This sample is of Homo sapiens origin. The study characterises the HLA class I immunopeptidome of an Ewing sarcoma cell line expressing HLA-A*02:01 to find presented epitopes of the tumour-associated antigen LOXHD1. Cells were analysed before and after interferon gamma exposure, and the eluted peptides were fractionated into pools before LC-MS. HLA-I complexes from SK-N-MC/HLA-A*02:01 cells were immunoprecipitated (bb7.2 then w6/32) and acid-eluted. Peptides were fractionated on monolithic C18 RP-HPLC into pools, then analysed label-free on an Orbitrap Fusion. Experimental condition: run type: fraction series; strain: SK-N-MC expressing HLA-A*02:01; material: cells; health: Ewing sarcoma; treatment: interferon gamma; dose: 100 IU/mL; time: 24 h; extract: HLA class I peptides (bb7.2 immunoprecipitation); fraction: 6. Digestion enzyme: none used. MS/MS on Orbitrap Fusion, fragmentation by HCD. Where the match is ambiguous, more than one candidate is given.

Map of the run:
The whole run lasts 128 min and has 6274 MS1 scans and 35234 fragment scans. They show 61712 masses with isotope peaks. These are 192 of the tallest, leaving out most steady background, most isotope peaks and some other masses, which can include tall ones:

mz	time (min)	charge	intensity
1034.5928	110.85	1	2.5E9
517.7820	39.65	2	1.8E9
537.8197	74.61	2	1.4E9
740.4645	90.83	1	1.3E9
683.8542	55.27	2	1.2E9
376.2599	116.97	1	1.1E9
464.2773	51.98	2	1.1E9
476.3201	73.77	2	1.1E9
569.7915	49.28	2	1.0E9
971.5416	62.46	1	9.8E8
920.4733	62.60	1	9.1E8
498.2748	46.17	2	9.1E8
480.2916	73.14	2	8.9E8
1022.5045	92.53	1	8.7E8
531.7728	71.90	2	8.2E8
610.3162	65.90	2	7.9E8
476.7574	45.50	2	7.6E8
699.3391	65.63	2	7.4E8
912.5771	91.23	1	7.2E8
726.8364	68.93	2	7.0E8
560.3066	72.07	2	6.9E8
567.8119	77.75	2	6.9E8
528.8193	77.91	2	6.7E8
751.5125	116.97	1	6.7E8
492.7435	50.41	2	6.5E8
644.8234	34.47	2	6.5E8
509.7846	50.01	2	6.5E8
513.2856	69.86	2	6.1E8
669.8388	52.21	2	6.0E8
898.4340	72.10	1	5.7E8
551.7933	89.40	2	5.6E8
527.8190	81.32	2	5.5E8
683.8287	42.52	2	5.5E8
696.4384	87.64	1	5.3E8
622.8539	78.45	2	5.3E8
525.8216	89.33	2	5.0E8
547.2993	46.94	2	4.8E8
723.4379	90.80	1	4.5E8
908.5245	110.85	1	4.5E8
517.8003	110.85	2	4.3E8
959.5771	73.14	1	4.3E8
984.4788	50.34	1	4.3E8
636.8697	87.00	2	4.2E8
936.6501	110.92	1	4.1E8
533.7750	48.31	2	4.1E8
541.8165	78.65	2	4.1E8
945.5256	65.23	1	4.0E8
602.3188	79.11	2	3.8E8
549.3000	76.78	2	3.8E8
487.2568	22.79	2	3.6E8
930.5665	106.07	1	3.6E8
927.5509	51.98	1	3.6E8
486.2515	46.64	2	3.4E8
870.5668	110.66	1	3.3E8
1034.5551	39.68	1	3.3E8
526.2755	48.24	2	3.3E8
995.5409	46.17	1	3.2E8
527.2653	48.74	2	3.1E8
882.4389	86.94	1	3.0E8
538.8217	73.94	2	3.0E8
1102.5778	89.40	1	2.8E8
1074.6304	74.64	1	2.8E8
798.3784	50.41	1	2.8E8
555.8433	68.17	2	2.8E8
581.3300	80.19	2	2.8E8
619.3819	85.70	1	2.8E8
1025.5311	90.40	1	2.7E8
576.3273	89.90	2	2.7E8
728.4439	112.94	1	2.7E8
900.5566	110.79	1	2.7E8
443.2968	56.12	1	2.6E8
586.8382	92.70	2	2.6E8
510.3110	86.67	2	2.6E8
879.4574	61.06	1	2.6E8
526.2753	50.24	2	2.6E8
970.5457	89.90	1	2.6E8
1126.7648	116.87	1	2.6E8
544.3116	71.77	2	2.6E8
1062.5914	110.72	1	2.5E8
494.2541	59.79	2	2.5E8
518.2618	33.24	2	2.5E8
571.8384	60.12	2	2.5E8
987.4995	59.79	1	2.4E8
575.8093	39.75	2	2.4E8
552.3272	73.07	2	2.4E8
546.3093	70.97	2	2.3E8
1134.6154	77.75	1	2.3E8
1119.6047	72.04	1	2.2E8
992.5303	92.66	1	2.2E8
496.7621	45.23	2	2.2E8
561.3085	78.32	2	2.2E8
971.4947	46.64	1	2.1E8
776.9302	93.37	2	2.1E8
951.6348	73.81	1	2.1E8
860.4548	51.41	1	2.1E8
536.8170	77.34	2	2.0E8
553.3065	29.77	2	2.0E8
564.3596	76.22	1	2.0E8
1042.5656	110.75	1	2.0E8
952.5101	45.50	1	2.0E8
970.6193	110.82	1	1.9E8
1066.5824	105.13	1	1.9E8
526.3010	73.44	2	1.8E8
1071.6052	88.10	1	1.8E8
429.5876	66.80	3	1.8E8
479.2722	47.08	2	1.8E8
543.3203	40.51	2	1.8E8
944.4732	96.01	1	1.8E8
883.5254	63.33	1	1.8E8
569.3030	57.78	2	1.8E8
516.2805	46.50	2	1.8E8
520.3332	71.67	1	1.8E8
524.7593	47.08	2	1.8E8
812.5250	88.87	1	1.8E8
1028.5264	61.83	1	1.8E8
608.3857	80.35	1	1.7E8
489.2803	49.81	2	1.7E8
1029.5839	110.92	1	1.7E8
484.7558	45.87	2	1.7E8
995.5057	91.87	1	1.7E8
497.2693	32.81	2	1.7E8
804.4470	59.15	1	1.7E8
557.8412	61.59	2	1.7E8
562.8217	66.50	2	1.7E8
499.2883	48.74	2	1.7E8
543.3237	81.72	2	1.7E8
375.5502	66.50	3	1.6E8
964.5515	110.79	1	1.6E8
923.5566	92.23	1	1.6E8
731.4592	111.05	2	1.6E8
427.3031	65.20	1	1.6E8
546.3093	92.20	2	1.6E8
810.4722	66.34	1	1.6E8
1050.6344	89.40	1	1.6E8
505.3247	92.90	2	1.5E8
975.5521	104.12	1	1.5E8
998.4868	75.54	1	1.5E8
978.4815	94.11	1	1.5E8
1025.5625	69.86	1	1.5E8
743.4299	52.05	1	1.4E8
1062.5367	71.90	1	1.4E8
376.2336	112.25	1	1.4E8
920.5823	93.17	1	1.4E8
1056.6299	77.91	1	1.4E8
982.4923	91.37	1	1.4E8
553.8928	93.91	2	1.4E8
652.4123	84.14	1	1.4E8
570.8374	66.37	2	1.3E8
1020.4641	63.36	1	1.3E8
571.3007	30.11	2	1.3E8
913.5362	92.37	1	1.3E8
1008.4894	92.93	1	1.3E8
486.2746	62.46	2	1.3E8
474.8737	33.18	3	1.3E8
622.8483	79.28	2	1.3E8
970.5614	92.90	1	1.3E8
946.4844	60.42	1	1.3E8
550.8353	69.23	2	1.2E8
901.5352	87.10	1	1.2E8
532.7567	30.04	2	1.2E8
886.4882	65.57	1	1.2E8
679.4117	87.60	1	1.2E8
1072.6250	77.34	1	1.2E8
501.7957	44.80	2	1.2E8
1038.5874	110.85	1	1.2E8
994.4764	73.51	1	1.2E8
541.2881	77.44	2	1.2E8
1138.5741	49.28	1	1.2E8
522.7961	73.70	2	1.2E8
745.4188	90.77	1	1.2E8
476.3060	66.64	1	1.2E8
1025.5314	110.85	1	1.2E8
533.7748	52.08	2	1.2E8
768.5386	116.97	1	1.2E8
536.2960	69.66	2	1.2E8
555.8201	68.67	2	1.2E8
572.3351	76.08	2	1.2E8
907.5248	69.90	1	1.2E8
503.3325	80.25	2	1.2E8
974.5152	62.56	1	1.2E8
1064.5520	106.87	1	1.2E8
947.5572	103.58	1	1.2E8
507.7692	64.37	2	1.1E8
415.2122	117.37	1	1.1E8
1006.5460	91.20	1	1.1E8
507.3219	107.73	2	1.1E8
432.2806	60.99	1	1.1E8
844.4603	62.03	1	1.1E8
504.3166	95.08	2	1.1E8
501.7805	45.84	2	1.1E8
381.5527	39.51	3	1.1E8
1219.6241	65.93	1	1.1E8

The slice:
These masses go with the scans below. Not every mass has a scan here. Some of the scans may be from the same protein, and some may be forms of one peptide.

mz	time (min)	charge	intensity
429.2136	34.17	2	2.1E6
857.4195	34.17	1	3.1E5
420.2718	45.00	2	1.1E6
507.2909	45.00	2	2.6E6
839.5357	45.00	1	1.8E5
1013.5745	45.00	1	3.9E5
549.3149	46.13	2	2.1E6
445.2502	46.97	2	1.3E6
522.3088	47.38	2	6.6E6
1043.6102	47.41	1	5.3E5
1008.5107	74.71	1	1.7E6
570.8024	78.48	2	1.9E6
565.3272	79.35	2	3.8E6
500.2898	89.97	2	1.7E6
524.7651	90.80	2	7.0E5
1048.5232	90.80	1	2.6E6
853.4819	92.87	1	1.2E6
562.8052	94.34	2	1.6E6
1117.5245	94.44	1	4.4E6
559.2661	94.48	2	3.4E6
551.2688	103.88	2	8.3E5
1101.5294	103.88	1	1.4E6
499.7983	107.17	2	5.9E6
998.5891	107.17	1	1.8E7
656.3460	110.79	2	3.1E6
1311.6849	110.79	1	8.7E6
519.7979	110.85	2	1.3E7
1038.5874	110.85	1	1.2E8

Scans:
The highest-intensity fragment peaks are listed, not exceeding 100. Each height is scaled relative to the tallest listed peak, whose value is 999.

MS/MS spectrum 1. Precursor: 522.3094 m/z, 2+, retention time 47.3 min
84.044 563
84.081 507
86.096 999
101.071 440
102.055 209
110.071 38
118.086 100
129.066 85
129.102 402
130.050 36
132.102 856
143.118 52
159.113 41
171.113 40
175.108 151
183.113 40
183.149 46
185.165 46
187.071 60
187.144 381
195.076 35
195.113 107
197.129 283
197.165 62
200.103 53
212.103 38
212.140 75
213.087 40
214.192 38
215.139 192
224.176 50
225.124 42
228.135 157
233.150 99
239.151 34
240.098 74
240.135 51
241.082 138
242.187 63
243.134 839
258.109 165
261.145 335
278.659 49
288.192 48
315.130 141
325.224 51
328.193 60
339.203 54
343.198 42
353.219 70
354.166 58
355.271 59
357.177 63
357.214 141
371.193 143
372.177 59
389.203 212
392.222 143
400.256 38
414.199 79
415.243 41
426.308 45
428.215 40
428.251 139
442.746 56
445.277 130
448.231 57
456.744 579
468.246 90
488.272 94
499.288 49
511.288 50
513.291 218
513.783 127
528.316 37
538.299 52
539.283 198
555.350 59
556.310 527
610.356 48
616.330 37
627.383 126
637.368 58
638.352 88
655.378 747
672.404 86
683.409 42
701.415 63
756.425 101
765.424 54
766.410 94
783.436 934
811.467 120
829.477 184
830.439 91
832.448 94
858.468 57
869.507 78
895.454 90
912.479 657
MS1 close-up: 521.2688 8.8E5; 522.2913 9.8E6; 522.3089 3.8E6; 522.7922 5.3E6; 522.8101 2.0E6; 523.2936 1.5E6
Assigned peaks: y1 +L at 132.10 | y2 +T at 233.15 | b2 +KL at 242.19 | b3 +L at 355.27 | b4 +A at 426.31 | b5 +E at 555.35 | b6 +Q at 683.41 | b7 +Q at 811.47 | y2-H2O at 215.14 | y3-H2O at 343.20 | b2-H2O at 224.18 | a2 at 214.19 | immonium E-H2O at 84.04 | immonium K-NH3 at 84.08 | immonium L/I at 86.10 | immonium Q at 101.07 | immonium E at 102.06
Suggested sequence: KLLAEQQTL
Match probability: 0.98
Close rivals: none found
Probably co-isolated: KLDAQVQEL, 2+, precursor 522.29. Ions: y2 at 261.15 | b3 at 357.21 | y3 at 389.20 | b4 at 428.25 | y4 at 488.27 | b5 at 556.31 | y5 at 616.33 | b6 at 655.38 | b7 at 783.44 | b8 at 912.48

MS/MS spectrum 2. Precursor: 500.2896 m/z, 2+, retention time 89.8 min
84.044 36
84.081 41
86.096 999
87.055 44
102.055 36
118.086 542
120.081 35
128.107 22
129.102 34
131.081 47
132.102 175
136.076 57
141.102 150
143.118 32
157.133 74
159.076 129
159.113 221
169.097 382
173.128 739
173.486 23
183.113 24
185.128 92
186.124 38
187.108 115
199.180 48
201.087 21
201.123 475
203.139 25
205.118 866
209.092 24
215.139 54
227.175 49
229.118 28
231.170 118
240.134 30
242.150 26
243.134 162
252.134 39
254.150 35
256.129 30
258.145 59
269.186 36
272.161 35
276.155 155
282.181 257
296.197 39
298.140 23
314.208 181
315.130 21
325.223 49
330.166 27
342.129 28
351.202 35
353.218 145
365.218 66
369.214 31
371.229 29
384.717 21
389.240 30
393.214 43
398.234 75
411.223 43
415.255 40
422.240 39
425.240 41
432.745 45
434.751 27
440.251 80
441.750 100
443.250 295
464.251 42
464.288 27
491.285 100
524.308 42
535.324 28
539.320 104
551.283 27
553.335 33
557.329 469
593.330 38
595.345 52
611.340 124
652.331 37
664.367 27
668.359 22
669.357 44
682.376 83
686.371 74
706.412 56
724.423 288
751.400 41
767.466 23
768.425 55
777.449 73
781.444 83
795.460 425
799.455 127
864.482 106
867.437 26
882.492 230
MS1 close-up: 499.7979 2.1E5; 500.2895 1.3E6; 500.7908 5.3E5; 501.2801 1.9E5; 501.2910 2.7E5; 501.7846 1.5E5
Assigned peaks: y1 +V at 118.09 | y2 +S at 205.12 | y3 +A at 276.16 | y4 +L at 389.24 | y6 +PA at 557.33 | y7 +E at 686.37 | y8 +L at 799.46 | b2 +SL at 201.12 | b3 +L at 314.21 | b4 +E at 443.25 | b6 +PA at 611.34 | b7 +L at 724.42 | b8 +A at 795.46 | b9 +S at 882.49 | y2-H2O at 187.11 | y3-H2O at 258.15 | y4-H2O at 371.23 | y6-H2O at 539.32 | y7-H2O at 668.36 | y8-H2O at 781.44 | b2-H2O at 183.11 | b3-H2O at 296.20 | b4-H2O at 425.24 | b6-H2O at 593.33 | b7-H2O at 706.41 | b8-H2O at 777.45 | b9-H2O at 864.48 | a2 at 173.13 | a4 at 415.26 | a8 at 767.47 | prec-H2O²⁺ at 491.29 | AS-CO internal at 131.08 | PA-CO internal at 141.10 | AL-CO internal at 157.13 | AS internal at 159.08 | PA internal at 169.10 | AL internal at 185.13 | LL-CO internal at 199.18 | LE-CO internal at 215.14 | LL internal at 227.18 | LE internal at 243.13 | LAS-H2O internal at 254.15 | LAS internal at 272.16 | PAL internal at 282.18 | EPA internal at 298.14 | PALA internal at 353.22 | LEPA internal at 411.22 | PALAS internal at 440.25 | immonium E-H2O at 84.04 | immonium L/I at 86.10 | immonium E at 102.06
Suggested sequence: SLLEPALASV
Match probability: 0.99
Close rivals: none found

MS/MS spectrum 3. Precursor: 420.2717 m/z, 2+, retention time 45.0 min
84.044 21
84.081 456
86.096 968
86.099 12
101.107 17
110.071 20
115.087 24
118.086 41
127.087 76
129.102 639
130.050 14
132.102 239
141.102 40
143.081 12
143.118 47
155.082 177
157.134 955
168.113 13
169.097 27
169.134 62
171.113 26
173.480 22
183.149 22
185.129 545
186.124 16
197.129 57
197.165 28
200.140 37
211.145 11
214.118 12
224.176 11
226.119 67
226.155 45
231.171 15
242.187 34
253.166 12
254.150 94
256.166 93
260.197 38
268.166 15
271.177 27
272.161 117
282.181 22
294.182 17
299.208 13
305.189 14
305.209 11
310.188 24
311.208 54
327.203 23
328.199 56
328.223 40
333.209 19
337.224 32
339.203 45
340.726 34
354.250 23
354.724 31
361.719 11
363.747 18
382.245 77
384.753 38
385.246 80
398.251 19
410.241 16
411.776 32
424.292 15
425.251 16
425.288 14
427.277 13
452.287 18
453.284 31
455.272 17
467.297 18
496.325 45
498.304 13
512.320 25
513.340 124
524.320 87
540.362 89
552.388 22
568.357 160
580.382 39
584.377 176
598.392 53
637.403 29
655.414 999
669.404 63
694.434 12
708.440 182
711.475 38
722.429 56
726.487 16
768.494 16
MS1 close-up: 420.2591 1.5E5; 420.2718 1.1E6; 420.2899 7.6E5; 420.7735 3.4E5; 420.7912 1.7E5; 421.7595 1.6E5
Assigned peaks: y1 +L at 132.10 | y2 +V at 231.17 | y3 +P at 328.22 | y4 +G at 385.25 | y5 +K at 513.34 | y6 +A at 584.38 | y7 +A at 655.41 | y8 +L at 768.49 | y8²⁺ at 384.75 | b2 +AL at 185.13 | b3 +A at 256.17 | b4 +A at 327.20 | b6 +KG at 512.32 | b7²⁺ +P at 305.19 | b8 +V at 708.44 | b8²⁺ at 354.72 | a2 at 157.13 | a4 at 299.21 | AA-CO internal at 115.09 | GP-CO internal at 127.09 | AA internal at 143.08 | GP internal at 155.08 | PV-CO internal at 169.13 | KG internal at 186.12 | PV internal at 197.13 | AK internal at 200.14 | GPV internal at 254.15 | AAK internal at 271.18 | AAKG internal at 328.20 | KGPV internal at 382.25 | immonium K-NH3 at 84.08 | immonium L/I at 86.10 | immonium K at 101.11
Suggested sequence: ALAAKGPVL
Match probability: 0.99
Close rivals: none found

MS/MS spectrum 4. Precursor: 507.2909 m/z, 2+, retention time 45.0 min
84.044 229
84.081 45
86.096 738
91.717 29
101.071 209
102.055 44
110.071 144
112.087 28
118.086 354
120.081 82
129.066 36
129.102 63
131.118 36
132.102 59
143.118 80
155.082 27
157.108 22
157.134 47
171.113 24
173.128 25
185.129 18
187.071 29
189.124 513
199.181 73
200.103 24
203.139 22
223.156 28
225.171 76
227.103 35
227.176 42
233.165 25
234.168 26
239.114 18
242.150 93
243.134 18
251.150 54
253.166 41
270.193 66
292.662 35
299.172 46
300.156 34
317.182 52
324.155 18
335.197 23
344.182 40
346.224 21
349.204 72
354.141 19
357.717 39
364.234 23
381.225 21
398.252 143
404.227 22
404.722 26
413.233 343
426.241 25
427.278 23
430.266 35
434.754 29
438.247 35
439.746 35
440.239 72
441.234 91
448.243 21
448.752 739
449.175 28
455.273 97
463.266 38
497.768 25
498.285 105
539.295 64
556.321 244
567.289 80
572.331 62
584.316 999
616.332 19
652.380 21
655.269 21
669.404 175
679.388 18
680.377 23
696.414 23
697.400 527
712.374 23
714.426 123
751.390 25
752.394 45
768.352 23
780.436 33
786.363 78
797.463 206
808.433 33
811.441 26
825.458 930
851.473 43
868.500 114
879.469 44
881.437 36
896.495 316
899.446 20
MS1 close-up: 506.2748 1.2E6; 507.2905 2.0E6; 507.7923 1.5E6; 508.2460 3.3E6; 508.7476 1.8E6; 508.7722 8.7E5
Assigned peaks: y1 +V at 118.09 | y2 +A at 189.12 | y3 +Q at 317.18 | y4 +L at 430.27 | y6 +GE at 616.33 | b2 +RL at 270.19 | b3 +Q at 398.25 | b4 +G at 455.27 | b5 +E at 584.32 | b5²⁺ at 292.66 | b6 +L at 697.40 | b6²⁺ at 349.20 | b7 +Q at 825.46 | b7²⁺ at 413.23 | b8 +A at 896.50 | b8²⁺ at 448.75 | y2-H2O at 171.11 | y3-H2O at 299.17 | y3-NH3 at 300.16 | b2-NH3 at 253.17 | b3-NH3 at 381.23 | b4-NH3 at 438.25 | b5-NH3 at 567.29 | b6-H2O at 679.39 | b6-NH3 at 680.38 | b7-NH3 at 808.43 | b7-H2O²⁺ at 404.23 | b7-NH3²⁺ at 404.72 | b8-NH3 at 879.47 | b8-H2O²⁺ at 439.75 | b8-NH3²⁺ at 440.24 | a4 at 427.28 | a5 at 556.32 | a6 at 669.40 | a7 at 797.46 | a8 at 868.50 | prec-H2O²⁺ at 498.29 | GE internal at 187.07 | QA internal at 200.10 | LQ internal at 242.15 | EL internal at 243.13 | immonium E-H2O at 84.04 | immonium L/I at 86.10 | immonium Q at 101.07 | immonium E at 102.06 | immonium R-NH3 at 112.09
Suggested sequence: RLQGELQAV
Match probability: 0.99
Close rivals: none found
Probably co-isolated: HLIHAPPEV, 2+, precursor 506.78. Ions: b2 at 251.15 | y3 at 344.18 | b3 at 364.23 | y4 at 441.23 | b5 at 572.33

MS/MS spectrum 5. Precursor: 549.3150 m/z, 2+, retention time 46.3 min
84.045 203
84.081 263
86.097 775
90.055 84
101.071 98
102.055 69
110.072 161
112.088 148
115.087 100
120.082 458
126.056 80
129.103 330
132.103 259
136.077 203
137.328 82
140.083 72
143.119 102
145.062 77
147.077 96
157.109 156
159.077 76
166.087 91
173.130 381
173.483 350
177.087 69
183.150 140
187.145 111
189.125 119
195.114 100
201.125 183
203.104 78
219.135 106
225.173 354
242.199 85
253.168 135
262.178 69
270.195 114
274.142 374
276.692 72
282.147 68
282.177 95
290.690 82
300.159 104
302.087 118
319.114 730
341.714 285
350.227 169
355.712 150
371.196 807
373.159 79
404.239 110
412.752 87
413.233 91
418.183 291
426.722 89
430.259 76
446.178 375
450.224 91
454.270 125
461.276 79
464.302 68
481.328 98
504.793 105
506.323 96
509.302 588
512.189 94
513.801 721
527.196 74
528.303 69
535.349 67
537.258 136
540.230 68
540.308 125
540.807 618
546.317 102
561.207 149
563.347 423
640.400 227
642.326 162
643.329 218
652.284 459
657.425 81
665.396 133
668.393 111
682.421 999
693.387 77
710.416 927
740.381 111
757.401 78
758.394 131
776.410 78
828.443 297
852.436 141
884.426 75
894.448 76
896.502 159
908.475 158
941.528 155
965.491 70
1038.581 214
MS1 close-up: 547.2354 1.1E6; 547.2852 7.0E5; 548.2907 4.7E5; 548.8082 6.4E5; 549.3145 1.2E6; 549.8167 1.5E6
Assigned peaks: y1 +A at 90.06 | y2 +S at 177.09 | y3 +P at 274.14 | y4 +P at 371.20 | y8 at 828.44 | y9 +L at 941.53 | b2 +RL at 270.20 | b5²⁺ +PRG at 290.69 | b7²⁺ +FP at 412.75 | b8²⁺ +P at 461.28 | b9²⁺ +S at 504.79 | y2-H2O at 159.08 | b2-NH3 at 253.17 | b4-NH3 at 506.32 | b5-NH3 at 563.35 | b5-NH3²⁺ at 282.18 | b6-NH3 at 710.42 | b6-NH3²⁺ at 355.71 | b7-NH3²⁺ at 404.24 | a2 at 242.20 | prec-H2O²⁺ at 540.31 | prec-NH3²⁺ at 540.81 | PPS internal at 282.15 | immonium L/I at 86.10 | immonium R-NH3 at 112.09 | immonium F at 120.08
Suggested sequence: RLPRGFPPSA
Match probability: 0.99
Close rivals: none found

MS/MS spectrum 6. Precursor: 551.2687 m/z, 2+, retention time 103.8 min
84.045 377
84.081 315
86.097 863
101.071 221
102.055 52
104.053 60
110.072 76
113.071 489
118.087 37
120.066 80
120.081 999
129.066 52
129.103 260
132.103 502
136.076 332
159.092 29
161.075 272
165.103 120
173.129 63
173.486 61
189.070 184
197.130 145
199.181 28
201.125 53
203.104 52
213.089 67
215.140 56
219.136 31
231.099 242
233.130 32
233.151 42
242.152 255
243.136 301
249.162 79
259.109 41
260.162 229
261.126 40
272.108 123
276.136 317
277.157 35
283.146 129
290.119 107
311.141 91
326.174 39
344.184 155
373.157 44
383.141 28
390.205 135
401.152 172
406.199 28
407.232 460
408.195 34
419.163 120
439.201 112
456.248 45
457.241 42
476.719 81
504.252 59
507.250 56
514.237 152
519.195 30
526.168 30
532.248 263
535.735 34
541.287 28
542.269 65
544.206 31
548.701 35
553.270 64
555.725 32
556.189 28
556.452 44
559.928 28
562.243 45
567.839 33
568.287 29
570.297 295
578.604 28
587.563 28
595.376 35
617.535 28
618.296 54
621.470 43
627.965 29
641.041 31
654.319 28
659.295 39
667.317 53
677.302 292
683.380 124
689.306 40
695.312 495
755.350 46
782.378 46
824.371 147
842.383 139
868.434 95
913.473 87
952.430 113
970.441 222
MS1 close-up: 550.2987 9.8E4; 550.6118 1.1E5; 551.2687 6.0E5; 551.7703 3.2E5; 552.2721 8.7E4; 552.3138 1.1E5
Assigned peaks: y1 +L at 132.10 | y2 +Q at 260.16 | y3 +F at 407.23 | y4 +Y at 570.30 | y5 +L at 683.38 | y7 +TE at 913.47 | b2 +GM at 189.07 | b3 +T at 290.12 | b4 +E at 419.16 | b5 +L at 532.25 | b6 +Y at 695.31 | b7 +F at 842.38 | b8 +Q at 970.44 | y2-H2O at 242.15 | y2-NH3 at 243.14 | y3-NH3 at 390.21 | y4-NH3 at 553.27 | b3-H2O at 272.11 | b4-H2O at 401.15 | b5-H2O at 514.24 | b6-H2O at 677.30 | b7-H2O at 824.37 | b8-H2O at 952.43 | a2 at 161.08 | a5 at 504.25 | a6 at 667.32 | prec-H2O²⁺ at 542.27 | TE-CO internal at 203.10 | TE-H2O internal at 213.09 | TE internal at 231.10 | LY-CO internal at 249.16 | FQ internal at 276.14 | LY internal at 277.16 | YF-CO internal at 283.15 | YF internal at 311.14 | TEL-H2O internal at 326.17 | TEL internal at 344.18 | ELY internal at 406.20 | YFQ internal at 439.20 | TELY internal at 507.25 | immonium E-H2O at 84.05 | immonium L/I at 86.10 | immonium Q at 101.07 | immonium E at 102.06 | immonium M at 104.05 | immonium F at 120.08 | immonium Y at 136.08
Suggested sequence: GMTELYFQL
Match probability: 0.99
Close rivals: none found

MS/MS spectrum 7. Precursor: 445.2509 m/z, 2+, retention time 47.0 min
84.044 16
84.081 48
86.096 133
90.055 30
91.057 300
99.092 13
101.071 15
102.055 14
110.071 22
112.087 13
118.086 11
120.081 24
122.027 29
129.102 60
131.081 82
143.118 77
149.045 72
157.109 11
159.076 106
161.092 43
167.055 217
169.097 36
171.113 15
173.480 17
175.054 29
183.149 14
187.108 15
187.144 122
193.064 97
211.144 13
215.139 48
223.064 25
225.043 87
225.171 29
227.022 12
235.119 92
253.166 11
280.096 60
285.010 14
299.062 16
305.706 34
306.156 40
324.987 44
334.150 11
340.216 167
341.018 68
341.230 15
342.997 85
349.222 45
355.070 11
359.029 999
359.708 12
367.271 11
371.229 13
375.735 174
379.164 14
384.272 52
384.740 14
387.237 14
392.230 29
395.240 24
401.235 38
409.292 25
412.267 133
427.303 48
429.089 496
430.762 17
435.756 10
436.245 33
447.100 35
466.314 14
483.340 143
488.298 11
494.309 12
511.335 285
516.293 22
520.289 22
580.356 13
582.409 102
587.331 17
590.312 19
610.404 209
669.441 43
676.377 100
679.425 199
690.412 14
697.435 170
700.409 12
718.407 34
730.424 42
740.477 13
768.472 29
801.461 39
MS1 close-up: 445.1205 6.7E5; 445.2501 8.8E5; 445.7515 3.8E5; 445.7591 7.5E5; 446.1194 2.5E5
Assigned peaks: y1 +C at 122.03 | y2 +A at 193.06 | y3 +S at 280.10 | y4 +V at 379.16 | b3 +RLA at 341.23 | b4 +A at 412.27 | b5 +V at 511.34 | b6 +V at 610.40 | b6²⁺ at 305.71 | b7 +S at 697.44 | b7²⁺ at 349.22 | b8 +A at 768.47 | b8²⁺ at 384.74 | y2-H2O at 175.05 | b2-NH3 at 253.17 | b4-NH3 at 395.24 | b5-NH3 at 494.31 | b7-H2O at 679.43 | b7-H2O²⁺ at 340.22 | b8-H2O²⁺ at 375.74 | a4 at 384.27 | a5 at 483.34 | a6 at 582.41 | a7 at 669.44 | a8 at 740.48 | prec-H2O²⁺ at 436.25 | immonium L/I at 86.10 | immonium R-NH3 at 112.09
Suggested sequence: RLAAVVSAC
Match probability: 0.99
Close rivals: none found
Probably co-isolated: TLPHAPLAA, 2+, precursor 445.76. Ions: y1 at 90.06 | y2 at 161.09 | b2 at 215.14 | y4 at 371.23 | b5 at 520.29 | y7 at 676.38 | b7 at 730.42 | b8 at 801.46

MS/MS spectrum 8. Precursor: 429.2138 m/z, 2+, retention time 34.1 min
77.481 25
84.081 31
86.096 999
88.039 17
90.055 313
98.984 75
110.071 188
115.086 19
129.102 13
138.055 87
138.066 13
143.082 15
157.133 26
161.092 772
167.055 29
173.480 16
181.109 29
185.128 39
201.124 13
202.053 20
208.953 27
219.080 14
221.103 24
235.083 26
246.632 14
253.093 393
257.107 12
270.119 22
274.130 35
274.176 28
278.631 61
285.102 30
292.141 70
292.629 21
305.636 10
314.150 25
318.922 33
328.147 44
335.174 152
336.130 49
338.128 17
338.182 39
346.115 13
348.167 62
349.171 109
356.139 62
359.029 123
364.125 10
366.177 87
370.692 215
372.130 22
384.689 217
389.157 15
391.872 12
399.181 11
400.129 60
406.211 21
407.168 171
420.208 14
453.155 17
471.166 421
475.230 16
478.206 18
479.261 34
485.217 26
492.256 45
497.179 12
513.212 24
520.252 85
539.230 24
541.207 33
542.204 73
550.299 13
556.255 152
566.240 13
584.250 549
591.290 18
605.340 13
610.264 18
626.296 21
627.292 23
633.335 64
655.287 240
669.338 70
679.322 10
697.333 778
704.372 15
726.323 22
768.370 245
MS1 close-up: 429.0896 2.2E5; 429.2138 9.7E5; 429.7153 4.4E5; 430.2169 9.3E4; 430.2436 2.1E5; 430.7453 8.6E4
Assigned peaks: y1 +A at 90.06 | y2 +A at 161.09 | y3 +I at 274.18 | b2 +AM[Oxidation] at 219.08 | b3 +H at 356.14 | b4 +D at 471.17 | b5 +I at 584.25 | b5²⁺ at 292.63 | b6 +I at 697.33 | b6²⁺ at 349.17 | b7 +A at 768.37 | b7²⁺ at 384.69 | y2-H2O at 143.08 | b3-CH4SO at 292.14 | b3-H2O at 338.13 | b4-CH4SO at 407.17 | b4-H2O at 453.16 | b5-CH4SO at 520.25 | b5-H2O at 566.24 | b6-CH4SO at 633.34 | b6-H2O at 679.32 | b7-CH4SO at 704.37 | a3 at 328.15 | a5 at 556.26 | a6 at 669.34 | prec-H2O²⁺ at 420.21 | IA-CO internal at 157.13 | IA internal at 185.13 | HD internal at 253.09 | M[Oxidation]H-CO internal at 257.11 | M[Oxidation]H internal at 285.10 | HDI internal at 366.18 | M[Oxidation]HD internal at 400.13 | HDII internal at 479.26 | M[Oxidation]HDI internal at 513.21 | immonium L/I at 86.10 | immonium D at 88.04 | immonium H at 110.07
Suggested sequence: AM[Oxidation]HDIIAA
Match probability: 0.95
Close rivals: none found

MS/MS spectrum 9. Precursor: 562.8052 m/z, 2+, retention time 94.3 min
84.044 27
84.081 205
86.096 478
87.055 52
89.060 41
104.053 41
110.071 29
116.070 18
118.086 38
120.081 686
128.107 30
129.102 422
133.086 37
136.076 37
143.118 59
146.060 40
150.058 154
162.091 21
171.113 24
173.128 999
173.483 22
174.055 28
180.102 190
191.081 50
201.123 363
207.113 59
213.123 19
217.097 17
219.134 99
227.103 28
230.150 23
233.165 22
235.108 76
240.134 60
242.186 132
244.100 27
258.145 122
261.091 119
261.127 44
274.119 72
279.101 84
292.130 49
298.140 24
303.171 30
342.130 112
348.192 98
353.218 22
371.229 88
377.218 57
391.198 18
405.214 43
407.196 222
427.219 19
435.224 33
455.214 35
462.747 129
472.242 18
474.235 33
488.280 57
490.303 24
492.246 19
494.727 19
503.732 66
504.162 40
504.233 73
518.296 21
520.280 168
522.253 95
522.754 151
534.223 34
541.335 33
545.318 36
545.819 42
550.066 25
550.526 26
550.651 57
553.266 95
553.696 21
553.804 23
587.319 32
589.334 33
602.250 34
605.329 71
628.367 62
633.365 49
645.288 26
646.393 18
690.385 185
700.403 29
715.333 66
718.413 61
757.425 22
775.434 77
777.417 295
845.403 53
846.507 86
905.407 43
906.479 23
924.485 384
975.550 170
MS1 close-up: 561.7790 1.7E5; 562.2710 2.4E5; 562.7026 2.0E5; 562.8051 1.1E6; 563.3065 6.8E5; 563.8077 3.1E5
Assigned peaks: y1 +M at 150.06 | y2 +E at 279.10 | y3 +K at 407.20 | y4 +L at 520.28 | y5 +I at 633.37 | y6 +G at 690.39 | y7 +S at 777.42 | y8 +F at 924.49 | y8²⁺ at 462.75 | b2 +SL at 201.12 | b3 +F at 348.19 | b4 +S at 435.22 | b5 +G at 492.25 | b6 +I at 605.33 | b7 +L at 718.41 | b8 +K at 846.51 | b9 +E at 975.55 | b9²⁺ at 488.28 | y2-H2O at 261.09 | y8-H2O at 906.48 | b5-H2O at 474.24 | b6-H2O at 587.32 | b7-H2O at 700.40 | a2 at 173.13 | prec-H2O²⁺ at 553.80 | GI-CO internal at 143.12 | GI internal at 171.11 | FS-CO internal at 207.11 | FS-H2O internal at 217.10 | KE-CO internal at 230.15 | FS internal at 235.11 | KE-H2O internal at 240.13 | LK internal at 242.19 | KE internal at 258.15 | FSG-H2O internal at 274.12 | FSG internal at 292.13 | LKE-H2O internal at 353.22 | LKE internal at 371.23 | LFSG internal at 405.21 | immonium E-H2O at 84.04 | immonium K-NH3 at 84.08 | immonium L/I at 86.10 | immonium M at 104.05 | immonium F at 120.08
Suggested sequence: SLFSGILKEM
Match probability: 0.99
Close rivals: none found

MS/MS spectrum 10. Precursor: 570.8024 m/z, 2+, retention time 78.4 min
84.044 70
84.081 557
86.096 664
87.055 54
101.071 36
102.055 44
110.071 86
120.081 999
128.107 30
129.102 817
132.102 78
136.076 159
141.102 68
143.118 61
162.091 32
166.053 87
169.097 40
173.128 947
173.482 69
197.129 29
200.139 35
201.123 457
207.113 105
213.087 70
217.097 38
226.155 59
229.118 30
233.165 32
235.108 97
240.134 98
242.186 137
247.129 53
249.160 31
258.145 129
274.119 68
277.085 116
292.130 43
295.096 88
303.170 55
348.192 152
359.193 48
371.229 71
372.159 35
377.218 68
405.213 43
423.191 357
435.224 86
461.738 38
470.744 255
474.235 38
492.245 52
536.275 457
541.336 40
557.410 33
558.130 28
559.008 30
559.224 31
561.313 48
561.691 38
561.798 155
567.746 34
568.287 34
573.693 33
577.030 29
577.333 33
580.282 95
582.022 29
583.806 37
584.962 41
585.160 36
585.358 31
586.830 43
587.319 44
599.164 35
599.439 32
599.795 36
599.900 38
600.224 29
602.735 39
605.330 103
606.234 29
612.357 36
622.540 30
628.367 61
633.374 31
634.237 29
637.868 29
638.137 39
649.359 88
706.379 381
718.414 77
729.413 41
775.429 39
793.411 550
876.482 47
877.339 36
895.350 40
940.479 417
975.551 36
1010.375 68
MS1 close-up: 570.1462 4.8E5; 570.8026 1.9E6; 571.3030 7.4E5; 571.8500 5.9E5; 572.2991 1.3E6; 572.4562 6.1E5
Against scan 9, the neutral mass is about 15.99 Da heavier. The peaks in common include scan 9's b2, b3, b4, b5, b6, b7 and b9. Moved by the same mass: that scan's y1 to 166.05, y2 to 295.10, y3 to 423.19, y4 to 536.28, y5 to 649.36.
Assigned peaks: y1 +M[Oxidation] at 166.05 | y2 +E at 295.10 | y3 +K at 423.19 | y4 +L at 536.28 | y5 +I at 649.36 | y6 +G at 706.38 | y7 +S at 793.41 | y8 +F at 940.48 | y8²⁺ at 470.74 | b2 +SL at 201.12 | b3 +F at 348.19 | b4 +S at 435.22 | b5 +G at 492.25 | b6 +I at 605.33 | b7 +L at 718.41 | b9 +KE at 975.55 | y2-H2O at 277.09 | y3-CH4SO at 359.19 | y5-CH4SO at 585.36 | y7-CH4SO at 729.41 | y8-CH4SO at 876.48 | y8-H2O²⁺ at 461.74 | b5-H2O at 474.24 | b6-H2O at 587.32 | a2 at 173.13 | a6 at 577.33 | prec-H2O²⁺ at 561.80 | FS-CO internal at 207.11 | FS-H2O internal at 217.10 | FS internal at 235.11 | KE-H2O internal at 240.13 | LK internal at 242.19 | KE internal at 258.15 | FSG-H2O internal at 274.12 | FSG internal at 292.13 | LKE internal at 371.23 | LFSG internal at 405.21 | immonium E-H2O at 84.04 | immonium K-NH3 at 84.08 | immonium L/I at 86.10 | immonium E at 102.06 | immonium F at 120.08
Suggested sequence: SLFSGILKEM[Oxidation]
Match probability: 0.99
Close rivals: none found

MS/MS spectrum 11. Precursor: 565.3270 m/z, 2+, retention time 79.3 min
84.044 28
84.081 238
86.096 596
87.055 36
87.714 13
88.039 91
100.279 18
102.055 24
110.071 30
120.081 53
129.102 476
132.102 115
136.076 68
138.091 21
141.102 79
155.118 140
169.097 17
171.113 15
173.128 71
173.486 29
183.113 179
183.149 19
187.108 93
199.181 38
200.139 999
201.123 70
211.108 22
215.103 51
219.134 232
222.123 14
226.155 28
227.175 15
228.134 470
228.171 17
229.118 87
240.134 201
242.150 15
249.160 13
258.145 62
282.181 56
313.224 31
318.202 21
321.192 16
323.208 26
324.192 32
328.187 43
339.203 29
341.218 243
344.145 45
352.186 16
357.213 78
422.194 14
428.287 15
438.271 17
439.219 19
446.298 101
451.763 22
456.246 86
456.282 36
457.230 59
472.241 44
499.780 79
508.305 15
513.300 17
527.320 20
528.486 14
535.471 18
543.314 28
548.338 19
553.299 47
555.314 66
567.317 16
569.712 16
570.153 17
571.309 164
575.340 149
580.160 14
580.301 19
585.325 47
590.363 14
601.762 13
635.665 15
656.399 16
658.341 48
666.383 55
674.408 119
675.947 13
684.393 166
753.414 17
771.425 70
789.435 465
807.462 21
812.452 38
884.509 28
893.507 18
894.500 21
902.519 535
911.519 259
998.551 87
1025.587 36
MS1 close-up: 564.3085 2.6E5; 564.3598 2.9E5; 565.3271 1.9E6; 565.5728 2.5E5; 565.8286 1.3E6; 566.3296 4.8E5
Assigned peaks: y1 +L at 132.10 | y2 +S at 219.13 | y3 +V at 318.20 | y4 +K at 446.30 | y5 +E at 575.34 | y6 +V at 674.41 | y7 +D at 789.44 | y8 +L at 902.52 | y8²⁺ at 451.76 | y9²⁺ +L at 508.31 | b2 +NL at 228.13 | b3 +L at 341.22 | b4 +D at 456.25 | b5 +V at 555.31 | b7 +EK at 812.45 | b8 +V at 911.52 | b9 +S at 998.55 | b9²⁺ at 499.78 | y2-H2O at 201.12 | y4-H2O at 428.29 | y6-H2O at 656.40 | y7-H2O at 771.43 | y8-H2O at 884.51 | b2-NH3 at 211.11 | b3-H2O at 323.21 | b3-NH3 at 324.19 | b4-NH3 at 439.22 | b8-H2O at 893.51 | b8-NH3 at 894.50 | a1 at 87.06 | a2 at 200.14 | a3 at 313.22 | a5 at 527.32 | VS-H2O internal at 169.10 | VS internal at 187.11 | LL-CO internal at 199.18 | DV internal at 215.10 | LL internal at 227.18 | KV internal at 228.17 | LD internal at 229.12 | EK-H2O internal at 240.13 | EK internal at 258.15 | LDV internal at 328.19 | VEK-H2O internal at 339.20 | DVE internal at 344.15 | VEK internal at 357.21 | VEKV internal at 456.28 | LDVE internal at 457.23 | DVEK internal at 472.24 | immonium E-H2O at 84.04 | immonium K-NH3 at 84.08 | immonium L/I at 86.10 | immonium D at 88.04 | immonium E at 102.06
Suggested sequence: NLLDVEKVSL
Match probability: 0.99
Close rivals: none found

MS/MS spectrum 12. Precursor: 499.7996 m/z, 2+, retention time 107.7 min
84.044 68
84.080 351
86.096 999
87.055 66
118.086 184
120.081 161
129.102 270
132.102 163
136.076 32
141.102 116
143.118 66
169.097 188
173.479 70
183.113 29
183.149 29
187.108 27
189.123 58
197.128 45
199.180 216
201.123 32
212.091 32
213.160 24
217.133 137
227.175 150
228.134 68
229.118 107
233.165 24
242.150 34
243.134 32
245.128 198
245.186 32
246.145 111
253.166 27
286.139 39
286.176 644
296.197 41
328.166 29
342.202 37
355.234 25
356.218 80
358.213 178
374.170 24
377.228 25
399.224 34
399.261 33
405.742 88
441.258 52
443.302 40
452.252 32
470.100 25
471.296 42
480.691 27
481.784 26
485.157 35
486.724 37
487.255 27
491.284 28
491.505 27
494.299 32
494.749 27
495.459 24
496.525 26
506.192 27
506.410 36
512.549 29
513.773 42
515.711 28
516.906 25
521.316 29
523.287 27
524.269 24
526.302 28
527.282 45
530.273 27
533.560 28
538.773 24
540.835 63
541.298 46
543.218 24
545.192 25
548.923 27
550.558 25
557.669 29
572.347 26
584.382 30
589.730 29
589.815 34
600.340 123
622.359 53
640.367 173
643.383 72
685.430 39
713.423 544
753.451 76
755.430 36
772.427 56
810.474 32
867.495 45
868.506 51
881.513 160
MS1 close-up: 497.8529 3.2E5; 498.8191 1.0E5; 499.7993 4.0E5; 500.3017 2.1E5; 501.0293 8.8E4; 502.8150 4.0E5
Assigned peaks: y1 +V at 118.09 | y2 +A at 189.12 | y3 +P at 286.18 | y4 +L at 399.26 | y6 +PF at 643.38 | y7 +E at 772.43 | b2 +IL at 227.18 | b3 +E at 356.22 | b5 +PF at 600.34 | b6 +L at 713.42 | b7 +P at 810.47 | b8 +A at 881.51 | y8-H2O at 867.50 | a2 at 199.18 | a5 at 572.35 | a6 at 685.43 | prec-NH3²⁺ at 491.28 | PA-CO internal at 141.10 | PA internal at 169.10 | PF-CO internal at 217.13 | LE internal at 243.13 | PF internal at 245.13 | PFL internal at 358.21 | EPF internal at 374.17 | LEPF internal at 487.26 | PFLPA internal at 526.30 | immonium E-H2O at 84.04 | immonium L/I at 86.10 | immonium F at 120.08
Suggested sequence: ILEPFLPAV
Match probability: 0.99
Close rivals: none found
Probably co-isolated: QLIDAVLNL, 2+, precursor 499.80. Ions: y1 at 132.10 | b2 at 242.15 | y2 at 246.15 | b3 at 355.23 | b5 at 541.30 | b6 at 640.37 | b7 at 753.45

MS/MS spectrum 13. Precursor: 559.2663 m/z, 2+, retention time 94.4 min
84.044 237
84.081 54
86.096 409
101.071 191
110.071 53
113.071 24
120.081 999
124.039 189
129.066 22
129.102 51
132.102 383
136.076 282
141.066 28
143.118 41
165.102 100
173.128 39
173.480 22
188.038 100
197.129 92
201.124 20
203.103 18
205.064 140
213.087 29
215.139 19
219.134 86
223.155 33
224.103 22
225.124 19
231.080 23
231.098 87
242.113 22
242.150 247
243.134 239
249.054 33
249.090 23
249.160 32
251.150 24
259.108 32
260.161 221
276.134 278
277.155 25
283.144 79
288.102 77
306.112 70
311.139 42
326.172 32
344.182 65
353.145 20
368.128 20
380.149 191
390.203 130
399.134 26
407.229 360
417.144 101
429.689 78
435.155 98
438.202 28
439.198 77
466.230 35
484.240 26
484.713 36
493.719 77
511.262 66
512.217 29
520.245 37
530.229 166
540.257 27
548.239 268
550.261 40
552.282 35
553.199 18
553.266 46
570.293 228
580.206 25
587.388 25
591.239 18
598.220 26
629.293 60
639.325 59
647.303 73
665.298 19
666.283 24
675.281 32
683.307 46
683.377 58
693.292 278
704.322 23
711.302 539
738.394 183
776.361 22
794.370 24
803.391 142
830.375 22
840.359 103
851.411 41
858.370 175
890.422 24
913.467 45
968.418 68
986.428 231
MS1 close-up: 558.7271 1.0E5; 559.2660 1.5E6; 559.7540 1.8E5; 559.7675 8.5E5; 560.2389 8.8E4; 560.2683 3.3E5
Against scan 6, this peptide measures about 16.00 Da heavier. The peaks in common include scan 6's y1, y2, y3, y4, y5 and y7. Shifted by that mass: that scan's b2 to 205.06, b3 to 306.11, b4 to 435.16, b5 to 548.24, b6 to 711.30.
Assigned peaks: y1 +L at 132.10 | y2 +Q at 260.16 | y3 +F at 407.23 | y4 +Y at 570.29 | y5 +L at 683.38 | y7 +TE at 913.47 | b2 +GM[Oxidation] at 205.06 | b3 +T at 306.11 | b4 +E at 435.16 | b5 +L at 548.24 | b6 +Y at 711.30 | b7 +F at 858.37 | b8 +Q at 986.43 | y2-H2O at 242.15 | y2-NH3 at 243.13 | y3-NH3 at 390.20 | y4-H2O at 552.28 | y4-NH3 at 553.27 | b2-CH4SO at 141.07 | b3-CH4SO at 242.11 | b3-H2O at 288.10 | b4-H2O at 417.14 | b5-CH4SO at 484.24 | b5-H2O at 530.23 | b6-CH4SO at 647.30 | b6-H2O at 693.29 | b7-CH4SO at 794.37 | b7-H2O at 840.36 | b8-H2O at 968.42 | a5 at 520.25 | a6 at 683.31 | a7 at 830.38 | prec-H2O²⁺ at 550.26 | TE-CO internal at 203.10 | TE-H2O internal at 213.09 | M[Oxidation]T-H2O internal at 231.08 | TE internal at 231.10 | M[Oxidation]T internal at 249.09 | LY-CO internal at 249.16 | FQ internal at 276.13 | LY internal at 277.16 | YF-CO internal at 283.14 | YF internal at 311.14 | TEL-H2O internal at 326.17 | TEL internal at 344.18 | YFQ internal at 439.20 | immonium E-H2O at 84.04 | immonium L/I at 86.10 | immonium Q at 101.07 | immonium F at 120.08 | immonium Y at 136.08
Suggested sequence: GM[Oxidation]TELYFQL
Match probability: 0.99
Close rivals: none found

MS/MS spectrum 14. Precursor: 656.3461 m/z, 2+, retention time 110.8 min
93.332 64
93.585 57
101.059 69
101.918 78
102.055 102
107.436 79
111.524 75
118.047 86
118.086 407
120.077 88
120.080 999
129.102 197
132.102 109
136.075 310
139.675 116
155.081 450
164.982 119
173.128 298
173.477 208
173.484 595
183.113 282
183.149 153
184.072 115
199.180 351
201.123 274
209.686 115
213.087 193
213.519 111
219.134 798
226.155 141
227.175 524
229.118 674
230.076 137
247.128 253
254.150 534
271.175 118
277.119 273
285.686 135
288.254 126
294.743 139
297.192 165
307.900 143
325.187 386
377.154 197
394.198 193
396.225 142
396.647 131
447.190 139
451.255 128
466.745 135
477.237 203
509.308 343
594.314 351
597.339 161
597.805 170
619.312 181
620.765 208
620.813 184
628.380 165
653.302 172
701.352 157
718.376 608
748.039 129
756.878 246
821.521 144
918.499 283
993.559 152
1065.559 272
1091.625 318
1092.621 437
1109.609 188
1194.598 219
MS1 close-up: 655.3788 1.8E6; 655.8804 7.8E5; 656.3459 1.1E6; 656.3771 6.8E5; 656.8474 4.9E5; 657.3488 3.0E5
Assigned peaks: y1 +V at 118.09 | y2 +E at 247.13 | y3 +F at 394.20 | y5 +SL at 594.31 | b2 +LL at 227.18 | b5 +DNY at 619.31 | b6 +V at 718.38 | b8 +SL at 918.50 | b9 +F at 1065.56 | b10 +E at 1194.60 | y2-H2O at 229.12 | b6-NH3 at 701.35 | a2 at 199.18 | SLFE internal at 477.24 | immonium E at 102.06 | immonium F at 120.08 | immonium Y at 136.08
Suggested sequence: LLDNYVSLFEV
Match probability: 0.99
Close rivals: none found

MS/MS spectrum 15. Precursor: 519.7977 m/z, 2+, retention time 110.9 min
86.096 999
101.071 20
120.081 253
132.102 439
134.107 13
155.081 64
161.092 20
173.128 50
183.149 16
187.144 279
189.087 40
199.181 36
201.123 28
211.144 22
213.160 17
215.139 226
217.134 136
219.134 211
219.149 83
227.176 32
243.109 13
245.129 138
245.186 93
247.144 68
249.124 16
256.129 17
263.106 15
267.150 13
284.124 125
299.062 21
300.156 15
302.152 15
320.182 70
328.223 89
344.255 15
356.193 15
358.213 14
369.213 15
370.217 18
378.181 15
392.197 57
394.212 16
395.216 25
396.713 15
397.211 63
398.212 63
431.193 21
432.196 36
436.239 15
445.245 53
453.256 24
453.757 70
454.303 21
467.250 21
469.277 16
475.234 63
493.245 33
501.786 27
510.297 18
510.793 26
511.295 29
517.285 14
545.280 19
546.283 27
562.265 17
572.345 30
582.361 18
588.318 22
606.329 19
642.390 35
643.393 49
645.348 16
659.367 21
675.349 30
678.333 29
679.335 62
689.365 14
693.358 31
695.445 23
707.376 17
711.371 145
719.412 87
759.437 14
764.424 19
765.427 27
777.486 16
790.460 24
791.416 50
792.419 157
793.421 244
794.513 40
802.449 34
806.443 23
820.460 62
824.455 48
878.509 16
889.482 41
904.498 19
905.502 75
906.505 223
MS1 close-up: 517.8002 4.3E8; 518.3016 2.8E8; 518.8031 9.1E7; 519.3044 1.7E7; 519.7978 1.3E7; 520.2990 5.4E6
Assigned peaks: y1 +L at 132.10 | y2 +S at 219.13 | y3 +T at 320.18 | y4 +F at 467.25 | y6 +PF at 711.37 | y7 +L at 824.46 | b2 +TL at 215.14 | b3 +L at 328.22 | b5 +PF at 572.35 | b6 +F at 719.41 | b7 +T at 820.46 | y2-H2O at 201.12 | y6-H2O at 693.36 | y7-H2O at 806.44 | b7-H2O at 802.45 | b8-H2O at 889.48 | a2 at 187.14 | prec-H2O²⁺ at 510.79 | TS-CO internal at 161.09 | LP-CO internal at 183.15 | TS internal at 189.09 | LL-CO internal at 199.18 | LP internal at 211.14 | PF-CO internal at 217.13 | LL internal at 227.18 | PF internal at 245.13 | FT internal at 249.12 | LPF internal at 358.21 | PFF internal at 392.20 | PFFT internal at 493.25 | immonium L/I at 86.10 | immonium F at 120.08 | prec-H2O²⁺+i at 511.30
Suggested sequence: TLLPFFTSL
Match probability: 0.99
Close rivals: none found

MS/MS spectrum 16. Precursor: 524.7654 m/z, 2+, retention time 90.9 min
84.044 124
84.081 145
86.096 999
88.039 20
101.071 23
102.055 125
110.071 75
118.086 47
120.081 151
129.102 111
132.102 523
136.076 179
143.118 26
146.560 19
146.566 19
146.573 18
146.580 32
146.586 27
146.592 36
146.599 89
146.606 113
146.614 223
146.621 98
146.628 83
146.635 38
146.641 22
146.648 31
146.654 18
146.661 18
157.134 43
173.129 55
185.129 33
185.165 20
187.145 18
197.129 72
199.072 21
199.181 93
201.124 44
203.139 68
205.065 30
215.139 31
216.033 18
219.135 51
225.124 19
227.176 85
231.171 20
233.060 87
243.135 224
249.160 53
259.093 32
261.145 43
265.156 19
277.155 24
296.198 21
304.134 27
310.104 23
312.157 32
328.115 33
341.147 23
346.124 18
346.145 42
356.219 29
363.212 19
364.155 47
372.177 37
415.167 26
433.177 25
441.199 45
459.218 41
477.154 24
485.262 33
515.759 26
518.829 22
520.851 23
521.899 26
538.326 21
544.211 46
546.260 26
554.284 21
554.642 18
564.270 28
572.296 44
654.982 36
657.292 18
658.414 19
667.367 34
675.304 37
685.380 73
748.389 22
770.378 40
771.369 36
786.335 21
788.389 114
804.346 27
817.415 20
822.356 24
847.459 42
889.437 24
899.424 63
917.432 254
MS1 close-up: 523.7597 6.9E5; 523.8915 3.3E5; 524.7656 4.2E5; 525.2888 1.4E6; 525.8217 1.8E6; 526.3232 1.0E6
Assigned peaks: y1 +L at 132.10 | y2 +E at 261.15 | y3 +C at 364.16 | y5 +SL at 564.27 | y7 +EE at 822.36 | b2 +IL at 227.18 | b3 +E at 356.22 | b4 +E at 485.26 | b5 +S at 572.30 | b6 +L at 685.38 | b7 +C at 788.39 | b8 +E at 917.43 | y2-H2O at 243.14 | y3-H2O at 346.15 | y5-H2O at 546.26 | y6-H2O at 675.30 | y7-H2O at 804.35 | b5-H2O at 554.28 | b6-H2O at 667.37 | b7-H2O at 770.38 | b8-H2O at 899.42 | a2 at 199.18 | a8 at 889.44 | prec-H2O²⁺ at 515.76 | SL-CO internal at 173.13 | SL internal at 201.12 | CE-CO internal at 205.07 | CE internal at 233.06 | EE internal at 259.09 | SLC internal at 304.13 | EES-H2O internal at 328.12 | EES internal at 346.12 | LEE internal at 372.18 | ESLC internal at 433.18 | immonium E-H2O at 84.04 | immonium L/I at 86.10 | immonium E at 102.06
Suggested sequence: ILEESLCEL
Match probability: 0.99
Close rivals: none found

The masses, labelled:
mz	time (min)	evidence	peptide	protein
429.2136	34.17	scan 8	AM[Oxidation]HDIIAA	PRKDC
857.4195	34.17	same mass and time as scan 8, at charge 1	AM[Oxidation]HDIIAA	PRKDC
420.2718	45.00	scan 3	ALAAKGPVL	PRKDC
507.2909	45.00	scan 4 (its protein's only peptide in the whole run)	RLQGELQAV	ORAI3 (rests on one peptide)
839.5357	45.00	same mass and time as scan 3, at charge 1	ALAAKGPVL	PRKDC
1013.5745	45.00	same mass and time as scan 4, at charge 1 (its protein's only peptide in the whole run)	RLQGELQAV	ORAI3 (rests on one peptide)
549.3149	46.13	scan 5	RLPRGFPPSA	PRKDC
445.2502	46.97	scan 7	RLAAVVSAC	PRKDC
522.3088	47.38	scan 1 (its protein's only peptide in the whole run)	KLLAEQQTL	KANK1 (rests on one peptide)
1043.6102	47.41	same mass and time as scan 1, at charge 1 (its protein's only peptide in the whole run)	KLLAEQQTL	KANK1 (rests on one peptide)
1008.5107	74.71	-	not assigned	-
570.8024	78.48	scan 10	SLFSGILKEM[Oxidation]	PRKDC
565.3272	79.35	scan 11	NLLDVEKVSL	TARBP1
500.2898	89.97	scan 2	SLLEPALASV	FIGNL1
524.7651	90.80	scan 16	ILEESLCEL	PRKDC
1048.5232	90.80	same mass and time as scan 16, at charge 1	ILEESLCEL	PRKDC
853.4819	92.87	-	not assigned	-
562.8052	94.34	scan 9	SLFSGILKEM	PRKDC
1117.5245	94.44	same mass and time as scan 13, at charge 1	GM[Oxidation]TELYFQL	PRKDC
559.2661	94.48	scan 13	GM[Oxidation]TELYFQL	PRKDC
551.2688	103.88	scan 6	GMTELYFQL	PRKDC
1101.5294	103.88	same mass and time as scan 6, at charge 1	GMTELYFQL	PRKDC
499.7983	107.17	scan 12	ILEPFLPAV	TARBP1
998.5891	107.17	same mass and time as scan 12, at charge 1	ILEPFLPAV	TARBP1
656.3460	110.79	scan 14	LLDNYVSLFEV	PRKDC
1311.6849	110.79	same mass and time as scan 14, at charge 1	LLDNYVSLFEV	PRKDC
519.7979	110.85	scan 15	TLLPFFTSL	PRKDC
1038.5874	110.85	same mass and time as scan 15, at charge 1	TLLPFFTSL	PRKDC

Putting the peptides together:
- Scans 3, 5, 6, 7, 8, 9, 10, 13, 14, 15 and 16: 9 peptides of DNA-dependent protein kinase catalytic subunit (PRKDC, P78527). These scans cover residues 286-296, 467-475, 1152-1161, 1302-1309, 1447-1455, 1694-1702, 2336-2344, 2407-2415 and 2811-2820 of its 4128 residues.
- Scans 11 and 12: 2 peptides of tRNA (guanosine(18)-2'-O)-methyltransferase TARBP1 (TARBP1, Q13395). These scans cover residues 540-549 and 914-922 of its 1621 residues.